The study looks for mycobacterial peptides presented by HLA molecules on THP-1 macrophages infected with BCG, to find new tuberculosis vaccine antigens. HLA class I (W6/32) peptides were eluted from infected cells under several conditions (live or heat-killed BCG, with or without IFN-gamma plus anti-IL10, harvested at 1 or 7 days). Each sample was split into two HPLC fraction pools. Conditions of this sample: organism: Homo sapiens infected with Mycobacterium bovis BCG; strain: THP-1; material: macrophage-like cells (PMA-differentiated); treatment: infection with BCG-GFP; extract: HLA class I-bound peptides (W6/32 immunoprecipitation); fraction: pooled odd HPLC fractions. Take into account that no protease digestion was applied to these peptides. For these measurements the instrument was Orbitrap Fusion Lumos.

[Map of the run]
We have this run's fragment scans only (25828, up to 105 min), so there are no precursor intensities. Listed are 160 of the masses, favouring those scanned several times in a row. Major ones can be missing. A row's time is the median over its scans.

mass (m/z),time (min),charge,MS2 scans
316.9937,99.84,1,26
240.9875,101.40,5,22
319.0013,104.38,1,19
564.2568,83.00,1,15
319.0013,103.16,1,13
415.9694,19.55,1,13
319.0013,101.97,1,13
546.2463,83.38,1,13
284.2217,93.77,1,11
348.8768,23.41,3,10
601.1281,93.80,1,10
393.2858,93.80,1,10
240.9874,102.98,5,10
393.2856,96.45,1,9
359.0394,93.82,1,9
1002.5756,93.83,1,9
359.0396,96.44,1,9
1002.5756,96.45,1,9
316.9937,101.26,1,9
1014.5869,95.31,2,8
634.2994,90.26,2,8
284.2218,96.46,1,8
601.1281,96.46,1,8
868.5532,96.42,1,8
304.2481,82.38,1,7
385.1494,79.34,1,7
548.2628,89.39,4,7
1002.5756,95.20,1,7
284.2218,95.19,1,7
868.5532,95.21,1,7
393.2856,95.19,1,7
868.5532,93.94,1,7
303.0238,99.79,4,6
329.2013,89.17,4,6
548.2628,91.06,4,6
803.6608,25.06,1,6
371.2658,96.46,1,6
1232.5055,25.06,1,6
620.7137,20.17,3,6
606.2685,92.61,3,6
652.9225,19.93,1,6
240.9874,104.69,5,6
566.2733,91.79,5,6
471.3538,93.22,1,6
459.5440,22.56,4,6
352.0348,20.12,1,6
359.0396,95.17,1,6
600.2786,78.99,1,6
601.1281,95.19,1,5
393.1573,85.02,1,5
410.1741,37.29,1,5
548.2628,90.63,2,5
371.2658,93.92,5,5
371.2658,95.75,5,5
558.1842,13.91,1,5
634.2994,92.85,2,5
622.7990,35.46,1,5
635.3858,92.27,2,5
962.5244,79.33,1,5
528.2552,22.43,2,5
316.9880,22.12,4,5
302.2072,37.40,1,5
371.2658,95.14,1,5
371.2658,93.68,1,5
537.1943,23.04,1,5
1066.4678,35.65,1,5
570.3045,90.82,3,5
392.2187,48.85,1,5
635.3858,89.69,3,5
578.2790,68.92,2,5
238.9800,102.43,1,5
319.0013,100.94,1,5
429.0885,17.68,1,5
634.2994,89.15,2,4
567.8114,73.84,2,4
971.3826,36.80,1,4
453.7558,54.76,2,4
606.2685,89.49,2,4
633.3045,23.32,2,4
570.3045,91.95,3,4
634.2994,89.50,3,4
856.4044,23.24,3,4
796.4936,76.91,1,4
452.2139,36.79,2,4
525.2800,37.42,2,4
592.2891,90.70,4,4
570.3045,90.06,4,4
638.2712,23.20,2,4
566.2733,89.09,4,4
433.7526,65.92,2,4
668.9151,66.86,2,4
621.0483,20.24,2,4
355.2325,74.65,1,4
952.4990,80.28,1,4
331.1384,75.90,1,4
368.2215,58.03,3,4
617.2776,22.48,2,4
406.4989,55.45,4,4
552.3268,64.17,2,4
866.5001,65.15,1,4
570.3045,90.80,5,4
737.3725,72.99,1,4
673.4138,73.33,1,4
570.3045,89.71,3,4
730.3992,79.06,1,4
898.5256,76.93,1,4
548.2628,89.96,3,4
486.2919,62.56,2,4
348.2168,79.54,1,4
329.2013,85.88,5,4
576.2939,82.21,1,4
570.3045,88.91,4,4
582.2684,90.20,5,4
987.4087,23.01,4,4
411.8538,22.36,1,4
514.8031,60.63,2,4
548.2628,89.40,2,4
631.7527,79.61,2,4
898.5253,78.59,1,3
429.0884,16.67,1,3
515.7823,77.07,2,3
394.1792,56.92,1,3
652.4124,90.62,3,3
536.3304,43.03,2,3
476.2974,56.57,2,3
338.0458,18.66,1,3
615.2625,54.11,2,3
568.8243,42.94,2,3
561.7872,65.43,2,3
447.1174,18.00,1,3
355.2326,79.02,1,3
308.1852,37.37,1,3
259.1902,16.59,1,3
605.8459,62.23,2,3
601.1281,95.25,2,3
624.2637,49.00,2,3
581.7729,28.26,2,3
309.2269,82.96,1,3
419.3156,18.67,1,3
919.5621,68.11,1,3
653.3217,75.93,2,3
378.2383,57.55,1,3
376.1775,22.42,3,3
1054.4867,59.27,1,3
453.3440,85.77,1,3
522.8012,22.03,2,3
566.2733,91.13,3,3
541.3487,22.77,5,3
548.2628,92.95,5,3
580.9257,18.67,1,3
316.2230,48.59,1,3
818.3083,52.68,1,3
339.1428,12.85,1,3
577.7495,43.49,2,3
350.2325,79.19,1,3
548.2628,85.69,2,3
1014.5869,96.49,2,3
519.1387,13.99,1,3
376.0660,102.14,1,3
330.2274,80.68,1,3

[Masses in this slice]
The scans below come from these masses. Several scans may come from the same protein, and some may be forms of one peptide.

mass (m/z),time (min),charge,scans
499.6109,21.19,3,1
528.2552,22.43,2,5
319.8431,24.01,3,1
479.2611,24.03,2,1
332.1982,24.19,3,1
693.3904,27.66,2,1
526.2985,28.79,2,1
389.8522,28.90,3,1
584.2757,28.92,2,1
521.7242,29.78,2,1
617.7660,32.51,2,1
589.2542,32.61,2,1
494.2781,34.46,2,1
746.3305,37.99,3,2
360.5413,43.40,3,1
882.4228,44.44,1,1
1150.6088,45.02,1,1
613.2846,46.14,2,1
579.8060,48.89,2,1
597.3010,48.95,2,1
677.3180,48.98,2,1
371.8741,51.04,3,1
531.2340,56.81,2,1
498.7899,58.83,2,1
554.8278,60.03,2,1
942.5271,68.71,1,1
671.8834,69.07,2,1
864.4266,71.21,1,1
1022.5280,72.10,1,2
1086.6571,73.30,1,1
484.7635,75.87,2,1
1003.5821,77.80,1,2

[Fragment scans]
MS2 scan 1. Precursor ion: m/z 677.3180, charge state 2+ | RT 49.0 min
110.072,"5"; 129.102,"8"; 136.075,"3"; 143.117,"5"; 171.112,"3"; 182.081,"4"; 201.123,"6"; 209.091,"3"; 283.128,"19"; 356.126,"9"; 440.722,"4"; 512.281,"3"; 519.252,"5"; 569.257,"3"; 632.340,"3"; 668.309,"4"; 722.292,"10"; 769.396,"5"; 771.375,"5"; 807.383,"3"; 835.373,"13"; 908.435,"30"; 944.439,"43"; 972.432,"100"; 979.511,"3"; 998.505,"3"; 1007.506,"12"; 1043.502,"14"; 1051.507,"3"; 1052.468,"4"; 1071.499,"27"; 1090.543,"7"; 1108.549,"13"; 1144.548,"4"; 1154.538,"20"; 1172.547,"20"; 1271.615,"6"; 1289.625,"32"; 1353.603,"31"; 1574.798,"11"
Assignments:
182.081,y1
283.128,y2
519.252,y4
632.340,y5
769.396,y6
998.505,y8
209.091,b2
356.126,b3
722.292,b6
835.373,b7
972.432,b8
1071.499,b9
1172.547,b10
440.722,y7-NH3++
771.375,b7-CH4SO
908.435,b8-CH4SO
1007.506,b9-CH4SO
1108.549,b10-CH4SO
1154.538,b10-H2O
807.383,a7
944.439,a8
1043.502,a9
1144.548,a10
668.309,p-H2O++
201.123,int VT
110.072,imm. H
136.075,imm. Y
Sequence: [-17.0265]-QPM[+15.9949]TQHLHVTY
How sure: very high, 99%
Source protein: Peroxynitrite isomerase THAP4 (THAP4, Q8WY91, Homo sapiens)

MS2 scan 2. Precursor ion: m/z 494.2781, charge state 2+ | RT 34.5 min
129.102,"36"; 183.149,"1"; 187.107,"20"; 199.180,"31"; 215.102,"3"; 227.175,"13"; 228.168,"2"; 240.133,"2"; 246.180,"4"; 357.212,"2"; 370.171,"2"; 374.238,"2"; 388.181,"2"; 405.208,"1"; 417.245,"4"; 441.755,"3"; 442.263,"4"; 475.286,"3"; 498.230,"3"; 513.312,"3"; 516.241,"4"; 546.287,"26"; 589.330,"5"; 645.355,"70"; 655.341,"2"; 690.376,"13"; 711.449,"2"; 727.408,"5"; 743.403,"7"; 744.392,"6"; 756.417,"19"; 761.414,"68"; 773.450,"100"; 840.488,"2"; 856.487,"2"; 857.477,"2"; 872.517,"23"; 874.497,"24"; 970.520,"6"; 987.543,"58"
Assignments:
417.245,y3
546.287,y4
645.355,y5
773.450,y6
872.517,y7
215.102,b2
442.263,b4
727.408,b6
840.488,b7
756.417,y6-NH3
187.107,a2
987.543,p
228.168,int VK
357.212,int KVE
513.312,int KVER
Sequence: DVKVERIE
How sure: very high, 99%
Source protein: Vacuolar protein sorting-associated protein 29 (VPS29, Q9UBQ0, Homo sapiens)

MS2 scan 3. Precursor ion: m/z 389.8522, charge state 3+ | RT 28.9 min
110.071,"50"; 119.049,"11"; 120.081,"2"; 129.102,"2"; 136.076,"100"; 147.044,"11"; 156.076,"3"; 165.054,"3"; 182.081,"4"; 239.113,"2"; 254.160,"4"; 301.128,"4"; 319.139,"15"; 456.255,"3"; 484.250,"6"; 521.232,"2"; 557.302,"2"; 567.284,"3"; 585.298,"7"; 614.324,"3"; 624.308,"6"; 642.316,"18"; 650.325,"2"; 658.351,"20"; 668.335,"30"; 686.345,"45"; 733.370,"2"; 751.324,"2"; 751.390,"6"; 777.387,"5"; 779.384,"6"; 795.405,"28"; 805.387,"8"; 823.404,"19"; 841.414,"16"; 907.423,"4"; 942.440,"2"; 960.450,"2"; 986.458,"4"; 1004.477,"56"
Assignments:
182.081,y1
319.139,y2
521.232,y4
751.324,y6
907.423,y7
1004.477,y8
986.458,b8
301.128,y2-H2O
239.113,int TH
254.160,int PR
484.250,int PRTE
585.298,int PRTET
686.345,int PRTETT
110.071,imm. H
136.076,imm. Y
Sequence: YPRTETTHY
How sure: very high, 99%
Source protein: DNA topoisomerase 3-beta-1 (TOP3B, O95985, Homo sapiens)

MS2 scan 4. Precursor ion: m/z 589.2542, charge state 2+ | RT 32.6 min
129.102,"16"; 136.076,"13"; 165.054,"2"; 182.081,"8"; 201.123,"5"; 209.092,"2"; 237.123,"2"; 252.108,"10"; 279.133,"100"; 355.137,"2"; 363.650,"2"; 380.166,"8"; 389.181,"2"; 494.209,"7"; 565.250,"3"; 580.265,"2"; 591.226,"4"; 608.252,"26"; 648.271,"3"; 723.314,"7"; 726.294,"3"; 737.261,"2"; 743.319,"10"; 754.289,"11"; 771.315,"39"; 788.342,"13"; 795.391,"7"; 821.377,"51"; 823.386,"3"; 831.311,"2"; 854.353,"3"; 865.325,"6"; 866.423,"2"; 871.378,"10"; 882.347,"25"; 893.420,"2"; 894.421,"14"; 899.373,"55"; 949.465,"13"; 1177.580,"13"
Assignments:
182.081,y1
279.133,y2
252.108,b2
380.166,b3
494.209,b4
608.252,b5
771.315,b6
899.373,b7
389.181,y3-H2O
591.226,b5-NH3
754.289,b6-NH3
882.347,b7-NH3
743.319,a6
871.378,a7
136.076,imm. Y
Sequence: NHQNNYQPY
How sure: very high, 99%
Source protein: Heterogeneous nuclear ribonucleoprotein D-like (HNRNPDL, O14979, Homo sapiens)

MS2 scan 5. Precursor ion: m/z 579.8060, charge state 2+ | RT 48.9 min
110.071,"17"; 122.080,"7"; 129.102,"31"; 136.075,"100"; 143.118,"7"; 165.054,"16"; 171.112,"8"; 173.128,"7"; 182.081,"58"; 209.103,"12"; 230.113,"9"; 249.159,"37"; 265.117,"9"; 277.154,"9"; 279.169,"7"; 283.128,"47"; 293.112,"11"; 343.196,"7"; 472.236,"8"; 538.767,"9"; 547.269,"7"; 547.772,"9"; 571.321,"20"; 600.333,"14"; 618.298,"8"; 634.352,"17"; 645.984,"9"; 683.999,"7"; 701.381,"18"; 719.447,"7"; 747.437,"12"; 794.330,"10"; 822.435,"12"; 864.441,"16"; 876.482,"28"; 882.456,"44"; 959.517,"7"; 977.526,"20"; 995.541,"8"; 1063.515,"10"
Assignments:
182.081,y1
283.128,y2
882.456,y7
995.541,y8
277.154,b2
634.352,b5
747.437,b6
876.482,b7
977.526,b8
265.117,y2-H2O
864.441,y7-H2O
959.517,b8-H2O
249.159,a2
719.447,a6
230.113,int TQ
343.196,int TQL
472.236,int TQLE
136.075,imm. Y
Sequence: YLKTQLETY
How sure: very high, 99%
Source protein: Polypeptide N-acetylgalactosaminyltransferase 4 (GALNT4, Q8N4A0, Homo sapiens)

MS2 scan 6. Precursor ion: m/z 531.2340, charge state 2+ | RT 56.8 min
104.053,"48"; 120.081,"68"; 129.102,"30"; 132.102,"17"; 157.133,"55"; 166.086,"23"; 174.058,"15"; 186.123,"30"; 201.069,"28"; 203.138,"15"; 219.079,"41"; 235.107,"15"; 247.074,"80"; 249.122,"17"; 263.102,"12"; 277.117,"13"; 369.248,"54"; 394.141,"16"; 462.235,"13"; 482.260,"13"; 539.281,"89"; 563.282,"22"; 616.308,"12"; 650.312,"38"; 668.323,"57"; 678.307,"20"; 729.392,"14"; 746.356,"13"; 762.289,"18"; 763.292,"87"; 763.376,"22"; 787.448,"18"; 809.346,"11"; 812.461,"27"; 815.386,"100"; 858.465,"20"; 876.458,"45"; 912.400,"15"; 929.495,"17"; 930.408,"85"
Assignments:
166.086,y1
482.260,y4
539.281,y5
668.323,y6
815.386,y7
247.074,b2
394.141,b3
809.346,b7
235.107,y2-H2O
650.312,y6-H2O
912.400,y8-H2O
219.079,a2
186.123,int GK
249.122,int FE-CO
263.102,int DF
277.117,int FE
462.235,int FEGK
104.053,imm. M
120.081,imm. F
Sequence: MDFEGKTSF
How sure: very high, 99%
Source protein: Sodium-coupled neutral amino acid transporter 5 (SLC38A5, Q8WUX1, Homo sapiens)

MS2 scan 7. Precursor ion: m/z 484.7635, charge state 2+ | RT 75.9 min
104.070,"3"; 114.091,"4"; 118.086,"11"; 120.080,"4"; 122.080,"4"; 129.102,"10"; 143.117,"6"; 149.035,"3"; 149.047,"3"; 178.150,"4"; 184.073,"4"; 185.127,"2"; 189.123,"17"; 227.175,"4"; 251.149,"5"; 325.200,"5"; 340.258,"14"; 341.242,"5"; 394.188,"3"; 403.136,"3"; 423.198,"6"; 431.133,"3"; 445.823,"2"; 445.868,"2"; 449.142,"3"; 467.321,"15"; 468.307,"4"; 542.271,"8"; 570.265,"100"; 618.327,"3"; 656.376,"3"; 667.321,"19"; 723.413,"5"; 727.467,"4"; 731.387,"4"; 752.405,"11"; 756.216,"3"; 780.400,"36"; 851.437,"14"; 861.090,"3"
Assignments:
118.086,y1
189.123,y2
251.149,b2
423.198,b4
570.265,b5
667.321,b6
780.400,b7
851.437,b8
542.271,a5
752.405,a7
185.127,int LA
120.080,imm. F
Sequence: HLGDFPLAV
How sure: very high, 99%
Source protein: PH domain leucine-rich repeat-containing protein phosphatase 1 (PHLPP1, O60346, Homo sapiens)

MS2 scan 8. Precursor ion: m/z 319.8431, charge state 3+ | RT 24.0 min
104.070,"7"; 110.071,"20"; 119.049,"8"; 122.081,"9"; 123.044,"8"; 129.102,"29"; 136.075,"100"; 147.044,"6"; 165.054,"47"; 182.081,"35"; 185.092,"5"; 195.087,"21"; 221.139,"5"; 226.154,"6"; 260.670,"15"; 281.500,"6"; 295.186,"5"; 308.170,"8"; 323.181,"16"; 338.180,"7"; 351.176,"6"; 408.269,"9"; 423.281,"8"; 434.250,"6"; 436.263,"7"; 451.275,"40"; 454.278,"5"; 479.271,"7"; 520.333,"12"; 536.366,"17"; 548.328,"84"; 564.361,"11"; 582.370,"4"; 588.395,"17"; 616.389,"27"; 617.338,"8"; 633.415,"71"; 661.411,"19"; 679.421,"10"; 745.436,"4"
Assignments:
182.081,y1
617.338,y5
745.436,y6
281.500,y7+++
451.275,b4-H2O
323.181,b6-H2O++
185.092,a2
308.170,int GHI
436.263,int KGHI
548.328,int PKKGH
661.411,int PKKGHI
110.071,imm. H
136.075,imm. Y
Sequence: DPKKGHIY
How sure: moderate, 80%
Source protein: Complement C1q subcomponent subunit A (C1QA, P02745, Homo sapiens), if the peptide is right

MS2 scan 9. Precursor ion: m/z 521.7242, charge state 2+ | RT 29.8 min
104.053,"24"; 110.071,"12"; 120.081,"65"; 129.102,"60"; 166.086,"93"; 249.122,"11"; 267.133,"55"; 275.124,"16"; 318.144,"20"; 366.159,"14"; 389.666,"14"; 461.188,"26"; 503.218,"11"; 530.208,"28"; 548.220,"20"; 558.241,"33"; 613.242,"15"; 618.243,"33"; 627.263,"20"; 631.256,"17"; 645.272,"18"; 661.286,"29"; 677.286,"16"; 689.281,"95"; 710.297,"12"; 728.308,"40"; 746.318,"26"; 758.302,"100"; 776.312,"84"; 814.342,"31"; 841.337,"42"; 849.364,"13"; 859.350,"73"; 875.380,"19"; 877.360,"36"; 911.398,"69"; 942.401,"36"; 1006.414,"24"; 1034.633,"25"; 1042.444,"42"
Assignments:
166.086,y1
267.133,y2
677.286,y6
814.342,y7
911.398,y8
366.159,b3
503.218,b4
618.243,b5
689.281,b6
776.312,b7
877.360,b8
249.122,y2-H2O
758.302,b7-H2O
859.350,b8-H2O
661.286,a6
849.364,a8
1042.444,p
275.124,int HH
461.188,int HHDA
558.241,int PHHDA
645.272,int PHHDAS
104.053,imm. M
110.071,imm. H
120.081,imm. F
Sequence: MPHHDASTF
How sure: very high, 99%
Source protein: Procollagen-lysine,2-oxoglutarate 5-dioxygenase 1 (PLOD1, Q02809, Homo sapiens)

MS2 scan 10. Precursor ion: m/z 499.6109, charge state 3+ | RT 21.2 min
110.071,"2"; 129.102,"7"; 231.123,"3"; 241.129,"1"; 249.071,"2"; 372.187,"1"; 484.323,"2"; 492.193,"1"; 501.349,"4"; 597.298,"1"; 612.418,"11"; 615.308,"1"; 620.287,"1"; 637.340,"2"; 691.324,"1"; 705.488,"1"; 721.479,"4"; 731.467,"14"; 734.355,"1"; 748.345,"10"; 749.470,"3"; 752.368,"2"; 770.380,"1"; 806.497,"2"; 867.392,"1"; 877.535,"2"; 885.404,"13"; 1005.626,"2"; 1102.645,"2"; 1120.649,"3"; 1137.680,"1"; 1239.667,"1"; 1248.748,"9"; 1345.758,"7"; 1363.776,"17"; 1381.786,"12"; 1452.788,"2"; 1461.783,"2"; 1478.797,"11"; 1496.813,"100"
Assignments: no ion series assigned
Sequence: no peptide assigned

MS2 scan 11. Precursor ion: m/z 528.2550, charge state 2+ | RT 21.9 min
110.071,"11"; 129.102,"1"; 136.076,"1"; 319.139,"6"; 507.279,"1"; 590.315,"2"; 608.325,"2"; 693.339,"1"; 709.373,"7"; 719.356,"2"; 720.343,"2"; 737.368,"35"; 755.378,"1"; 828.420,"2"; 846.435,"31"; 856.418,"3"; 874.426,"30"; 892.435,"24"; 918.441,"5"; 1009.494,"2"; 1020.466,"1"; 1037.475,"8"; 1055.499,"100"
Assignments:
319.139,y2
918.441,y8
507.279,b5
608.325,b6
737.368,b7
874.426,b8
590.315,b6-H2O
719.356,b7-H2O
720.343,b7-NH3
856.418,b8-H2O
709.373,a7
846.435,a8
1055.499,p
110.071,imm. H
136.076,imm. Y
Sequence: HGRGVTEHY
How sure: very high, 99%
Source protein: Serine palmitoyltransferase 1 (SPTLC1, O15269, Homo sapiens)

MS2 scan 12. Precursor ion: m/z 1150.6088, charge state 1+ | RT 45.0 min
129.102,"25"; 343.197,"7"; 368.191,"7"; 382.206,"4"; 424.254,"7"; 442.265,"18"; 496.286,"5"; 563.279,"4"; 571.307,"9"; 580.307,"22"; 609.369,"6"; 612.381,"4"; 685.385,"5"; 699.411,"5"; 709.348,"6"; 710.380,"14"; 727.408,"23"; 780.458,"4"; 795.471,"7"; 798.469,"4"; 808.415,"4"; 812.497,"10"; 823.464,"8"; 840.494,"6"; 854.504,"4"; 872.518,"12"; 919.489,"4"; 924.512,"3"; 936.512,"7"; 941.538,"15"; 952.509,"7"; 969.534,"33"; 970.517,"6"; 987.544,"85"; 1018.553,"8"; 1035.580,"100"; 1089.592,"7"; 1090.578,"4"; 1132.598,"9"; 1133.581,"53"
Relative to scan 2, the neutral mass is about 163.06 Da heavier. The peaks in common include that scan's b4, b6 and b7. Shifted by that mass: that scan's y3 to 580.307 (y4 here), y4 to 709.348 (y5 here), y5 to 808.415 (y6 here), y6 to 936.512 (y7 here), y7 to 1035.580 (y8 here).
Assignments:
580.307,y4
709.348,y5
808.415,y6
936.512,y7
1035.580,y8
343.197,b3
442.265,b4
571.307,b5
727.408,b6
840.494,b7
969.534,b8
563.279,y4-NH3
919.489,y7-NH3
1018.553,y8-NH3
424.254,b4-H2O
710.380,b6-NH3
823.464,b7-NH3
952.509,b8-NH3
699.411,a6
812.497,a7
941.538,a8
1132.598,p-H2O
1133.581,p-NH3
Sequence: DVKVERIEY
How sure: very high, 99%
Source protein: Vacuolar protein sorting-associated protein 29 (VPS29, Q9UBQ0, Homo sapiens)

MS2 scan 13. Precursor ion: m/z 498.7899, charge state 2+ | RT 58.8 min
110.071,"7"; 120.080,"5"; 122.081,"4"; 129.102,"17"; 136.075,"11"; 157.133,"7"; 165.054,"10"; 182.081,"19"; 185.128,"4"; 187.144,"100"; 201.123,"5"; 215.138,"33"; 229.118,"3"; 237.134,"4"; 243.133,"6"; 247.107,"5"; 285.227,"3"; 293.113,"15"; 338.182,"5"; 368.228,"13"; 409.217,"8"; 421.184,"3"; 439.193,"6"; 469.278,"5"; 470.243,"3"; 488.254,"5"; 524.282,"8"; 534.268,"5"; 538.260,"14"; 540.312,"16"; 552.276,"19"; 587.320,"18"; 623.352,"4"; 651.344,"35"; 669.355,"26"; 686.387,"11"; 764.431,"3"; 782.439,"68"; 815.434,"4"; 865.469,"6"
Assignments:
368.228,y3
469.278,y4
540.312,y5
669.355,y6
782.439,y7
215.138,b2
865.469,b8
651.344,y6-H2O
764.431,y7-H2O
187.144,a2
237.134,int HV
243.133,int IE
338.182,int THV
409.217,int ATHV
439.193,int EATH
110.071,imm. H
Sequence: TIIEATHVL
How sure: very high, 99%
Source protein: E3 ubiquitin-protein ligase SHPRH (SHPRH, Q149N8, Homo sapiens)

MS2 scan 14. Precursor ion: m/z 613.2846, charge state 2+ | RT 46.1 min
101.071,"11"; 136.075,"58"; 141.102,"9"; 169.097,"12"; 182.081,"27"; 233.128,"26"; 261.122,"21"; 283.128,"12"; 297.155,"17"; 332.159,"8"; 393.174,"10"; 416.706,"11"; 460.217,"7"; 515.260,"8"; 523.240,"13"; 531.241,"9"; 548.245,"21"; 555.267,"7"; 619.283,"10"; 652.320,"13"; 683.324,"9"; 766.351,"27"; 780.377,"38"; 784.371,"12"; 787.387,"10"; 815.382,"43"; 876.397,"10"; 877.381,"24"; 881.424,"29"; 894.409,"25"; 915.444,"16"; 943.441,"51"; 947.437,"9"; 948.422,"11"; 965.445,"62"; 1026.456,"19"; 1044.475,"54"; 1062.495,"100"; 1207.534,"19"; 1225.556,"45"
Assignments:
182.081,y1
283.128,y2
548.245,y4
619.283,y5
766.351,y6
894.409,y7
965.445,y8
1062.495,y9
261.122,b2
332.159,b3
460.217,b4
815.382,b7
943.441,b8
393.174,y3-H2O
876.397,y7-H2O
877.381,y7-NH3
947.437,y8-H2O
948.422,y8-NH3
523.240,y9-NH3++
233.128,a2
787.387,a7
915.444,a8
1225.556,p
141.102,int PA-CO
169.097,int PA
297.155,int PAQ
515.260,int PAQFA
652.320,int PAQFAH
101.071,imm. Q
136.075,imm. Y
Sequence: YPAQFAHQTY
How sure: very high, 99%
Source protein: Homeodomain-interacting protein kinase 2 (HIPK2, Q9H2X6, Homo sapiens)

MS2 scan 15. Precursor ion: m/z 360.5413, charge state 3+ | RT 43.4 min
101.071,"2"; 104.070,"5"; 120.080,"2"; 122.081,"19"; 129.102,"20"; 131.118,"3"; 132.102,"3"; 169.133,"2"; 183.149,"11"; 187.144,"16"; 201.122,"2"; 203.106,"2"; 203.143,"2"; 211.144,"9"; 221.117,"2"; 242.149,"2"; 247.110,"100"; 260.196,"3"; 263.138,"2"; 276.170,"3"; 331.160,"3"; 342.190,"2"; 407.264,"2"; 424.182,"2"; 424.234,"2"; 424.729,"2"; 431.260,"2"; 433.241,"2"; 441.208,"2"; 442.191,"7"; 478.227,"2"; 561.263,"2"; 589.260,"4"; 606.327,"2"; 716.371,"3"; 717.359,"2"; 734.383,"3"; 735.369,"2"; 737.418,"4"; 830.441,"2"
Assignments:
132.102,y1
260.196,y2
407.264,y3
737.418,y6
433.241,y7++
424.234,y7-H2O++
424.729,y7-NH3++
187.144,a2
101.071,imm. Q
120.080,imm. F
Sequence: TLQSKDFKL
How sure: high, 90%
Source protein: Filamin A-interacting protein 1-like (FILIP1L, Q4L180, Homo sapiens)

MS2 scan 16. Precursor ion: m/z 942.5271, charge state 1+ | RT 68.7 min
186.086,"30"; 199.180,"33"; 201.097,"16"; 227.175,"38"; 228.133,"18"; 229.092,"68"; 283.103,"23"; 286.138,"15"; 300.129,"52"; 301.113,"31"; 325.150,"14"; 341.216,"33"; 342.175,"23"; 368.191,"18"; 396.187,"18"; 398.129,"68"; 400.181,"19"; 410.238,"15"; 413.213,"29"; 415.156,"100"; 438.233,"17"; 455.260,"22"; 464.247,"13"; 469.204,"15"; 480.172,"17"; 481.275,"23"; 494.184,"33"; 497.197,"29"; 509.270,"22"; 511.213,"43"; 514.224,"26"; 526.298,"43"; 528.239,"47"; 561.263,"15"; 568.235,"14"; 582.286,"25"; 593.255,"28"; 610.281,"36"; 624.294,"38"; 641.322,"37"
Assignments:
227.175,b2
341.216,b3
455.260,b4
526.298,b5
641.322,b6
438.233,b4-NH3
509.270,b5-NH3
624.294,b6-NH3
199.180,a2
286.138,int ADV
300.129,int NNA
301.113,int NAD
342.175,int LNN
400.181,int NADV
413.213,int LNNA
415.156,int NNAD
Sequence: ILNNADVAL
How sure: high, 90%
Source protein: Endoplasmic reticulum resident protein 44 (ERP44, Q9BS26, Homo sapiens)

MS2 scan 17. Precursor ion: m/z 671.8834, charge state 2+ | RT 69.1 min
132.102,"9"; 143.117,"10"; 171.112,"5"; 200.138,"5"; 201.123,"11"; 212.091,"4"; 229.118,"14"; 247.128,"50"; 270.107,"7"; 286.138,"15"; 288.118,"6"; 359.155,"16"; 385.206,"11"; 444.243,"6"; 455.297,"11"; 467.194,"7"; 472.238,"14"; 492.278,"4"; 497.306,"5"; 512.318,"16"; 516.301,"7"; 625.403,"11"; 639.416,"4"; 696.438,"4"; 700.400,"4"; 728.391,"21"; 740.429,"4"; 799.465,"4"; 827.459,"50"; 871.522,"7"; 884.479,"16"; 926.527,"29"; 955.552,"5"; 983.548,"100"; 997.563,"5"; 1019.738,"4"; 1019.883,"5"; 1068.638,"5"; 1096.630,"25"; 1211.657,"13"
Assignments:
132.102,y1
247.128,y2
516.301,y5
871.522,y9
288.118,b3
359.155,b4
472.238,b5
728.391,b8
827.459,b9
926.527,b10
983.548,b11
492.278,b11++
1096.630,b12
1211.657,b13
229.118,y2-H2O
270.107,b3-H2O
444.243,a5
700.400,a8
799.465,a9
955.552,a11
1068.638,a12
143.117,int AV-CO
171.112,int AV
286.138,int GID
385.206,int VGID
Sequence: ASEAIKGAVVGIDL
How sure: very high, 99%
Source protein: Stress-70 protein, mitochondrial (HSPA9, P38646, Homo sapiens)

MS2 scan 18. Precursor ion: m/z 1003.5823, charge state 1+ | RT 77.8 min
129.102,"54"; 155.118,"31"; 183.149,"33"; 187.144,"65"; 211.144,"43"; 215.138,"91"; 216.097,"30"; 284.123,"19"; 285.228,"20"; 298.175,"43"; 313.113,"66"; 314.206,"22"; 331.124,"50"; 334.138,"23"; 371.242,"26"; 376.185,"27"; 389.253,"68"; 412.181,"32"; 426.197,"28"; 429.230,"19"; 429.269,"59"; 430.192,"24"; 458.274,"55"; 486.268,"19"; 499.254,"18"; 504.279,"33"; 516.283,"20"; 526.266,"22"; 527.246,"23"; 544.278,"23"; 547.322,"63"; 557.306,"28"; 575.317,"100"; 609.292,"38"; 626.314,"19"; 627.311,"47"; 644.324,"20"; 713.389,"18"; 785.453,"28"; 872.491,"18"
Assignments:
429.269,y4
389.253,b3
504.279,b4
575.317,b5
785.453,b7
872.491,b8
314.206,y3-H2O
486.268,b4-H2O
557.306,b5-H2O
547.322,a5
284.123,int DAP
298.175,int PLS
334.138,int FDA
376.185,int LFD
Sequence: KLFDAPLSI
How sure: very high, 99%
Source protein: WASH complex subunit 1 (WASHC1, A8K0Z3, Homo sapiens) (or a close relative)

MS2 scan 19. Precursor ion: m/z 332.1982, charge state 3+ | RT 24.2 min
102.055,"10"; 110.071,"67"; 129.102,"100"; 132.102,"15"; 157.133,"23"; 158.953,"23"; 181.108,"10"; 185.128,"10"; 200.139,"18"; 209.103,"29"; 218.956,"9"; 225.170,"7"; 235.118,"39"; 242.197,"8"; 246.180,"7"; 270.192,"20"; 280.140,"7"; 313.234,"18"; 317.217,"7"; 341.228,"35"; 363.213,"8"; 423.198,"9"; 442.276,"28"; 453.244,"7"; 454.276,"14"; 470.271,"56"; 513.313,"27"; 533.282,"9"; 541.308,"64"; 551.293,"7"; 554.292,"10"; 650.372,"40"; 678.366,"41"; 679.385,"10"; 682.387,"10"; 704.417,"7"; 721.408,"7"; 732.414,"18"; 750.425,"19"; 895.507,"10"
Assignments:
246.180,y2
317.217,y3
454.276,y4
270.192,b2
341.228,b3
470.271,b4
541.308,b5
678.366,b6
453.244,b4-NH3
242.197,a2
313.234,a3
442.276,a4
513.313,a5
650.372,a6
280.140,int AHA
102.055,imm. E
110.071,imm. H
Sequence: RLAEAHAKV
How sure: very high, 99%
Source protein: DNA replication licensing factor MCM4 (MCM4, P33991, Homo sapiens)

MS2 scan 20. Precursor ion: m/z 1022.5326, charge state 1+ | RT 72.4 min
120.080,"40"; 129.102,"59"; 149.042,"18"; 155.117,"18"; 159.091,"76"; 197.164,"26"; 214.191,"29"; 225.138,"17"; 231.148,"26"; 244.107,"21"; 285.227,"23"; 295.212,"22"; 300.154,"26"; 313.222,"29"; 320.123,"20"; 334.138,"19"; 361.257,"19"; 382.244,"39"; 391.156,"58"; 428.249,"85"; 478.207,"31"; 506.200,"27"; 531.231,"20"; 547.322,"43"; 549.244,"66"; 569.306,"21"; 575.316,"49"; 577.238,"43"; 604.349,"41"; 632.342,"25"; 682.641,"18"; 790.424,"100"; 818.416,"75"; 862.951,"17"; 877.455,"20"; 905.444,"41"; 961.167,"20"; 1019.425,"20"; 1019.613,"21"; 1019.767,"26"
Assignments:
313.222,b3
428.249,b4
575.316,b5
632.342,b6
818.416,b7
905.444,b8
214.191,a2
285.227,a3
547.322,a5
790.424,a7
877.455,a8
300.154,int IAD
320.123,int DFG
334.138,int ADF
478.207,int FGWS
506.200,int DFGW
120.080,imm. F
159.091,imm. W
Sequence: KIADFGWSV
How sure: very high, 99%
Source protein: Aurora kinase B (AURKB, Q96GD4, Homo sapiens) (or a close relative)

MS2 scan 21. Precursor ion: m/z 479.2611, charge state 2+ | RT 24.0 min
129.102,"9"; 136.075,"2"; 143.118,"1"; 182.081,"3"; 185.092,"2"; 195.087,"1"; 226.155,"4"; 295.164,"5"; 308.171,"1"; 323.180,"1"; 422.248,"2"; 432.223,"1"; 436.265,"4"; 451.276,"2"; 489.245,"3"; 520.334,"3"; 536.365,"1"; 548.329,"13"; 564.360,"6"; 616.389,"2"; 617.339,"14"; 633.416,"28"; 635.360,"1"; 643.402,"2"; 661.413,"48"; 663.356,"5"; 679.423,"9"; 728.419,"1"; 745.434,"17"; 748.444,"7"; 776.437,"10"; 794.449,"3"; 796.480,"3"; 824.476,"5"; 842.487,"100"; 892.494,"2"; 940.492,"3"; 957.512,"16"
Assignments:
182.081,y1
295.164,y2
432.223,y3
489.245,y4
617.339,y5
745.434,y6
842.487,y7
663.356,b6
776.437,b7
323.180,b6-H2O++
185.092,a2
635.360,a6
748.444,a7
957.512,p
195.087,int GH
226.155,int PK
308.171,int GHI
436.265,int KGHI
451.276,int KKGH
548.329,int PKKGH
661.413,int PKKGHI
136.075,imm. Y
Sequence: DPKKGHIY
How sure: very high, 99%
Source protein: Complement C1q subcomponent subunit A (C1QA, P02745, Homo sapiens)

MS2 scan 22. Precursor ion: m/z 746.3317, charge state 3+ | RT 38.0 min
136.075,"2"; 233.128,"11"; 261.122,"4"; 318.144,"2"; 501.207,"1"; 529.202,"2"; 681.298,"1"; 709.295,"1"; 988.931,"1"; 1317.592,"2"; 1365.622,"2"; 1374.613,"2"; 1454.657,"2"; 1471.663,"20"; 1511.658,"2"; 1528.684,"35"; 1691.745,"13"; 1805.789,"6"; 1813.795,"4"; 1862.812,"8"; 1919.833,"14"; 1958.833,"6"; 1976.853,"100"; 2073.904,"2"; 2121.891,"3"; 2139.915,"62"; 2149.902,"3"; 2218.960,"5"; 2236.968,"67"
Assignments:
1317.592,y14
1374.613,y15
1471.663,y16
1528.684,y17
1691.745,y18
1805.789,y19
1862.812,y20
1919.833,y21
1976.853,y22
988.931,y22++
2139.915,y23
261.122,b2
318.144,b3
709.295,b7
1511.658,y17-NH3
1958.833,y22-H2O
2121.891,y23-H2O
529.202,b6-NH3
233.128,a2
681.298,a7
2236.968,p
136.075,imm. Y
Sequence: PYGGGNYGPGGSGGSGGYGGRSRY
How sure: high, 90%
Source protein: Heterogeneous nuclear ribonucleoproteins A2/B1 (HNRNPA2B1, P22626, Homo sapiens)

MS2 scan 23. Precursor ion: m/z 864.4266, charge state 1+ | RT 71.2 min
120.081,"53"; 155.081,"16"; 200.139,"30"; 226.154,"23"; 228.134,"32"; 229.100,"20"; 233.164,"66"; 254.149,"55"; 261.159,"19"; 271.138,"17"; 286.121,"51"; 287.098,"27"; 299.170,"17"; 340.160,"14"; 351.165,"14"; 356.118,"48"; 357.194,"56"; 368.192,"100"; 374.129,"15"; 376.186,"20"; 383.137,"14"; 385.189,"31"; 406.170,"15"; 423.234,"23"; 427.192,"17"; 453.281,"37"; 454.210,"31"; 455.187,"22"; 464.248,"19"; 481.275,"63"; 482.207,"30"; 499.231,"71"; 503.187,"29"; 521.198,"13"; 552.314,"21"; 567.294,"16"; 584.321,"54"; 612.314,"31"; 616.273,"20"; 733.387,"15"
Assignments:
733.387,y7
229.100,b2
286.121,b3
385.189,b4
499.231,b5
612.314,b6
482.207,b5-NH3
357.194,a4
584.321,a6
Sequence: MPGVNIAY
How sure: very high, 99%
Source protein: Transcriptional repressor p66-beta (GATAD2B, Q8WXI9, Homo sapiens)

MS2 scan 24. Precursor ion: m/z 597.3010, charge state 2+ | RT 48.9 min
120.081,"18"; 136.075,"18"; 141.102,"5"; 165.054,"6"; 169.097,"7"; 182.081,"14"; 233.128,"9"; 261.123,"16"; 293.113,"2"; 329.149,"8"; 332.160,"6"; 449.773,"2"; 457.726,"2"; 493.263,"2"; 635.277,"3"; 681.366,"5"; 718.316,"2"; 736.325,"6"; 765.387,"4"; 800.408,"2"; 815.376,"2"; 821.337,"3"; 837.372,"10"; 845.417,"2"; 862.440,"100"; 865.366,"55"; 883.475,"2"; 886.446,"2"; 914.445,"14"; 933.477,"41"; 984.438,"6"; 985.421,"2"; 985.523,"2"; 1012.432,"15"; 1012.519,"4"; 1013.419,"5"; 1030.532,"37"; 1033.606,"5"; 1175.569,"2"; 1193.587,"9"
Assignments:
182.081,y1
765.387,y6
862.440,y7
933.477,y8
1030.532,y9
261.123,b2
332.160,b3
883.475,b8
1012.519,b9
293.113,y2-H2O
845.417,y7-NH3
233.128,a2
1193.587,p
141.102,int PA-CO
169.097,int PA
681.366,int PGRLQE
136.075,imm. Y
Sequence: YPAPGRLQEY
How sure: very high, 99%
Source protein: WASH complex subunit 1 (WASHC1, A8K0Z3, Homo sapiens)
Further peaks fit a co-eluting peptide: YARDETEFY (2+), giving y2 329.149, b5 635.277, b6 736.325, b7 865.366, b8 1012.432

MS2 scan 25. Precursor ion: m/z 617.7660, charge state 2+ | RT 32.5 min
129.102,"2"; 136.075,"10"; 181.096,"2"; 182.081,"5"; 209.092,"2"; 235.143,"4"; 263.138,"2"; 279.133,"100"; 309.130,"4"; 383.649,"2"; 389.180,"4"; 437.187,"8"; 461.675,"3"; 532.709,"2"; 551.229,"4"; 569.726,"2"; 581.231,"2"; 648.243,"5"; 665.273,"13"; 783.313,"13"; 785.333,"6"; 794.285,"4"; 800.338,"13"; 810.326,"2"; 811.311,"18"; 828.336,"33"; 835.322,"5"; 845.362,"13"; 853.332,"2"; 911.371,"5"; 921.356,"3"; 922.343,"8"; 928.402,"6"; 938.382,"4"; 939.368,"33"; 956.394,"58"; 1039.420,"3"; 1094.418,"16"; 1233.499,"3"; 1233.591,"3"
Compared with scan 4, this peptide measures about 57.02 Da heavier. Recurring here: that scan's y1 and y2. Shifted by that mass: scan 4's b2 to 309.130 (b3 here), b3 to 437.187 (b4 here), b4 to 551.229 (b5 here), b5 to 665.273 (b6 here), b6 to 828.336 (b7 here).
Assignments:
182.081,y1
279.133,y2
309.130,b3
437.187,b4
551.229,b5
665.273,b6
828.336,b7
956.394,b8
389.180,y3-H2O
648.243,b6-NH3
810.326,b7-H2O
811.311,b7-NH3
938.382,b8-H2O
939.368,b8-NH3
800.338,a7
928.402,a8
136.075,imm. Y
Sequence: GNHQNNYQPY
How sure: very high, 99%
Source protein: Heterogeneous nuclear ribonucleoprotein D-like (HNRNPDL, O14979, Homo sapiens)

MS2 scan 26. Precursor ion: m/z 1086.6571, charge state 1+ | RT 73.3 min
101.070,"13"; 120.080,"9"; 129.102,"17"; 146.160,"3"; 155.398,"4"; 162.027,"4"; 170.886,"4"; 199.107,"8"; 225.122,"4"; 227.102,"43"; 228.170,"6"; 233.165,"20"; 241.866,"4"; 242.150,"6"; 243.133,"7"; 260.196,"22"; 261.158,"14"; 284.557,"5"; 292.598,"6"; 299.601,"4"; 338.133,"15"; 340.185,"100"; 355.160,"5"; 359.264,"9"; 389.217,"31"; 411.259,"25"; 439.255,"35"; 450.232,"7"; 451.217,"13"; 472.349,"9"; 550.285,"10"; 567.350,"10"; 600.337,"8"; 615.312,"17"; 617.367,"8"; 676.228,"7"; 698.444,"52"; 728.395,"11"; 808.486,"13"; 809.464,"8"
Assignments:
260.196,y2
359.264,y3
472.349,y4
698.444,y6
261.158,b2
389.217,b3
615.312,b5
728.395,b6
808.486,y7-H2O
233.165,a2
340.185,int PEL
355.160,int QPE
439.255,int PELV
567.350,int PELVK
101.070,imm. Q
120.080,imm. F
Sequence: FLQPELVKL
How sure: very high, 99%
Source protein: Proteasome activator complex subunit 4 (PSME4, Q14997, Homo sapiens)

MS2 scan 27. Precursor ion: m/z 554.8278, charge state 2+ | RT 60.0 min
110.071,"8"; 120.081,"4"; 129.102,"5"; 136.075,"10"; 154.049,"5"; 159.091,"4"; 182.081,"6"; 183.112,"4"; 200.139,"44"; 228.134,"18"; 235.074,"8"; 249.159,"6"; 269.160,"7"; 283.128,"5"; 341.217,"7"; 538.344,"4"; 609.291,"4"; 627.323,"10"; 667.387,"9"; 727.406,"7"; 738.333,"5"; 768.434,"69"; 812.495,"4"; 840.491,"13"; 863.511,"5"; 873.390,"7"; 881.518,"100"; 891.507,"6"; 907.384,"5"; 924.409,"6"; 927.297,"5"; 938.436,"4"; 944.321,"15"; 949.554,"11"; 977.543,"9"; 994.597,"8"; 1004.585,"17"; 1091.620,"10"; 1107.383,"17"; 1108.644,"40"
Assignments:
269.160,y2
538.344,y4
667.387,y5
768.434,y6
881.518,y7
994.597,y8
228.134,b2
341.217,b3
727.406,b6
840.491,b7
977.543,b8
863.511,y7-H2O
200.139,a2
812.495,a7
949.554,a8
1108.644,p
110.071,imm. H
Sequence: NLLTERIHL
How sure: very high, 99%
Source protein: Gamma-glutamylcyclotransferase (GGCT, O75223, Homo sapiens)

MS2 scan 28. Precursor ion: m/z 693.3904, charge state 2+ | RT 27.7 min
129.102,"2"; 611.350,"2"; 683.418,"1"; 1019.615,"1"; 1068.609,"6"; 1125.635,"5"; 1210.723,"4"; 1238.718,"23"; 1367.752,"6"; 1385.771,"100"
Assignments:
683.418,b6
1068.609,b9
1125.635,b10
1238.718,b11
611.350,b11-NH3++
1210.723,a11
1385.771,p
Sequence: RVAIKDKQEGIE
How sure: high, 90%
Source protein: DNA-directed RNA polymerase II subunit RPB11-a (POLR2J, P52435, Homo sapiens)

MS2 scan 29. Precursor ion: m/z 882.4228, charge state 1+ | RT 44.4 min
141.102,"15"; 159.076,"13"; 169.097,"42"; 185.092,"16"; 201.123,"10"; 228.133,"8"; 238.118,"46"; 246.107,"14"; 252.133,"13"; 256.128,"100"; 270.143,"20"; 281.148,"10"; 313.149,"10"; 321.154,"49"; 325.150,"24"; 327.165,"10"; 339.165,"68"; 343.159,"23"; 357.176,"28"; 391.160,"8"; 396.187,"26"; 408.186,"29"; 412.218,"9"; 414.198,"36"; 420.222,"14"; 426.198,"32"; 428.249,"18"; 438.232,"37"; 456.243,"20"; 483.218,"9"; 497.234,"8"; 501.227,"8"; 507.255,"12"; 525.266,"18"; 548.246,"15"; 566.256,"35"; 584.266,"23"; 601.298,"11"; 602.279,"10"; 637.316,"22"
Assignments:
281.148,y2
637.316,y6
159.076,b2
246.107,b3
343.159,b4
414.198,b5
501.227,b6
602.279,b7
325.150,b4-H2O
396.187,b5-H2O
483.218,b6-H2O
584.266,b7-H2O
238.118,int ASP-H2O
256.128,int ASP
327.165,int ASPA
357.176,int PAST
456.243,int PASTV
Sequence: SASPASTVY
How sure: very high, 99%
Source protein: Homeodomain-interacting protein kinase 2 (HIPK2, Q9H2X6, Homo sapiens)

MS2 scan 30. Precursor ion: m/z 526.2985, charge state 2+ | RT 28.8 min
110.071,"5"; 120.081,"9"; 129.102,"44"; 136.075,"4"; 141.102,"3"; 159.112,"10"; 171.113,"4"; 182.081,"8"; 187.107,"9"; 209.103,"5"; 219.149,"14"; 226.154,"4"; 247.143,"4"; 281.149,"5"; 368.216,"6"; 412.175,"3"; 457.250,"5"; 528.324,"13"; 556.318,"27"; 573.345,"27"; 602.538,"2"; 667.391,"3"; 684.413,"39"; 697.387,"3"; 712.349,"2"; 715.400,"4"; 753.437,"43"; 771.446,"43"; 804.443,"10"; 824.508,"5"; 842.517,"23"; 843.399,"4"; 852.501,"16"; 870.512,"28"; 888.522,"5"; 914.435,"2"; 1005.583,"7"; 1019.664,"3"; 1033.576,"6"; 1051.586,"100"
Assignments:
182.081,y1
281.149,y2
457.250,b4
556.318,b5
684.413,b6
771.446,b7
870.512,b8
667.391,b6-NH3
753.437,b7-H2O
852.501,b8-H2O
528.324,a5
842.517,a8
1051.586,p
136.075,imm. Y
Sequence: RVSNVKSVY
How sure: high, 95%
Source protein: DNA replication licensing factor MCM4 (MCM4, P33991, Homo sapiens)

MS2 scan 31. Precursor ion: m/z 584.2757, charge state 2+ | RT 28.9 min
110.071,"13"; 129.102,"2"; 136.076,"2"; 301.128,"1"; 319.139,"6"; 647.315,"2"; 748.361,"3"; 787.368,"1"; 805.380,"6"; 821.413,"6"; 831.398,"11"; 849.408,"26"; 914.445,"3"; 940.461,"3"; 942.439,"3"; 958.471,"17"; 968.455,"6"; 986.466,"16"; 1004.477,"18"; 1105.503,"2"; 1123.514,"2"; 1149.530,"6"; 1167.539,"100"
The same neutral mass as scan 3, in a different charge state and at about the same time. Shared peaks include that scan's b8, y2 and y8.
Assignments:
319.139,y2
1004.477,y8
647.315,b5
748.361,b6
849.408,b7
986.466,b8
301.128,y2-H2O
831.398,b7-H2O
968.455,b8-H2O
821.413,a7
958.471,a8
1167.539,p
110.071,imm. H
136.076,imm. Y
Sequence: YPRTETTHY
How sure: very high, 99%
Source protein: DNA topoisomerase 3-beta-1 (TOP3B, O95985, Homo sapiens)

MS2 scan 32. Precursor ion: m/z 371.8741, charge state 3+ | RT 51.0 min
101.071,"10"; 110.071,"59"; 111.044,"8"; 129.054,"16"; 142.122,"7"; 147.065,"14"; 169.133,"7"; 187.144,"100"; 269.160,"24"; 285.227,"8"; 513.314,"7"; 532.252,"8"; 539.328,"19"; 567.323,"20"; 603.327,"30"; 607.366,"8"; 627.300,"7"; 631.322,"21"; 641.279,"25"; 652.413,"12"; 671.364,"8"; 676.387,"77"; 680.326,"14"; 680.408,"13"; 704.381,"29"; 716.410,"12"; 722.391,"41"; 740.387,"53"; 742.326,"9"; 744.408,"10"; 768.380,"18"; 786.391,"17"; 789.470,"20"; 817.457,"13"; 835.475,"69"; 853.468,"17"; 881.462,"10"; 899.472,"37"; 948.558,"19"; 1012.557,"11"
Assignments:
269.160,y2
671.364,y5
786.391,y6
899.472,y7
1012.557,y8
607.366,y5-CH4SO
722.391,y6-CH4SO
768.380,y6-H2O
835.475,y7-CH4SO
881.462,y7-H2O
948.558,y8-CH4SO
187.144,a2
532.252,int LDRM[+15.9949]
110.071,imm. H
Sequence: TLLDRM[+15.9949]VHL
How sure: very high, 99%
Source protein: Negative elongation factor C/D (NELFCD, Q8IXH7, Homo sapiens)

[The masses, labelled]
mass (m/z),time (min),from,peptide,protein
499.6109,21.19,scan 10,unlabelled,-
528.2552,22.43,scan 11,HGRGVTEHY,SPTLC1
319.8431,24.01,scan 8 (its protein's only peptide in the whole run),DPKKGHIY (uncertain),"C1QA, if the peptide is right (rests on one peptide)"
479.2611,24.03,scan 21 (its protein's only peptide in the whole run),DPKKGHIY,C1QA (rests on one peptide)
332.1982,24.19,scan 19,RLAEAHAKV,MCM4
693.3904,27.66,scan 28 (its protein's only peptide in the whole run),RVAIKDKQEGIE,POLR2J (rests on one peptide)
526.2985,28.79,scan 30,RVSNVKSVY,MCM4
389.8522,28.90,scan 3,YPRTETTHY,TOP3B
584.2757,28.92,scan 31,YPRTETTHY,TOP3B
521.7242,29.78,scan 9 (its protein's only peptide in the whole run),MPHHDASTF,PLOD1 (rests on one peptide)
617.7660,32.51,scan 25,GNHQNNYQPY,HNRNPDL
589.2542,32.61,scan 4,NHQNNYQPY,HNRNPDL
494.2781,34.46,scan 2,DVKVERIE,VPS29
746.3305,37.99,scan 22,PYGGGNYGPGGSGGSGGYGGRSRY,HNRNPA2B1
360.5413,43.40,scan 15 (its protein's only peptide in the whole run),TLQSKDFKL,FILIP1L (rests on one peptide)
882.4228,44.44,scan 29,SASPASTVY,HIPK2
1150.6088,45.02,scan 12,DVKVERIEY,VPS29
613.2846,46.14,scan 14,YPAQFAHQTY,HIPK2
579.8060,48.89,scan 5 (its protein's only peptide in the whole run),YLKTQLETY,GALNT4 (rests on one peptide)
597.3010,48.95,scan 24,YPAPGRLQEY,WASHC1
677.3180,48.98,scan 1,[-17.0265]-QPM[+15.9949]TQHLHVTY,THAP4
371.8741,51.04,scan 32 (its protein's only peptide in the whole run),TLLDRM[+15.9949]VHL,NELFCD (rests on one peptide)
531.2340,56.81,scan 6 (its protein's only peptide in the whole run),MDFEGKTSF,SLC38A5 (rests on one peptide)
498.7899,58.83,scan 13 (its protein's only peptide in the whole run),TIIEATHVL,SHPRH (rests on one peptide)
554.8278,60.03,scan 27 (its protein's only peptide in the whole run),NLLTERIHL,GGCT (rests on one peptide)
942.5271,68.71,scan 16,ILNNADVAL,ERP44
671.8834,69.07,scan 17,ASEAIKGAVVGIDL,HSPA9
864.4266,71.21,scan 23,MPGVNIAY,GATAD2B
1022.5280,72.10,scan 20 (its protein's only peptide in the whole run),KIADFGWSV,AURKB (or a close relative) (rests on one peptide)
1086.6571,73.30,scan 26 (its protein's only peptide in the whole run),FLQPELVKL,PSME4 (rests on one peptide)
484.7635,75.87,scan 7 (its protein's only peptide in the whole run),HLGDFPLAV,PHLPP1 (rests on one peptide)
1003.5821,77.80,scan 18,KLFDAPLSI,WASHC1 (or a close relative)

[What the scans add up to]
- Scans 2 and 12: 2 peptides of Vacuolar protein sorting-associated protein 29 (VPS29, Q9UBQ0, Homo sapiens). These scans cover residues 171-179 of its 182 residues.
- Scans 4 and 25: 2 peptides of Heterogeneous nuclear ribonucleoprotein D-like (HNRNPDL, O14979, Homo sapiens). These scans cover residues 411-420 of its 420 residues.
- Scans 14 and 29: 2 peptides of Homeodomain-interacting protein kinase 2 (HIPK2, Q9H2X6, Homo sapiens). These scans cover residues 1163-1172 and 1174-1182 of its 1198 residues.
- Scans 18 and 24: 2 peptides of WASH complex subunit 1 (WASHC1, A8K0Z3, Homo sapiens). These scans cover residues 94-103 and 210-218 of its 465 residues. 1 of the peptides could also come from a close relative.
- Scans 19 and 30: 2 peptides of DNA replication licensing factor MCM4 (MCM4, P33991, Homo sapiens). These scans cover residues 404-412 and 739-747 of its 863 residues.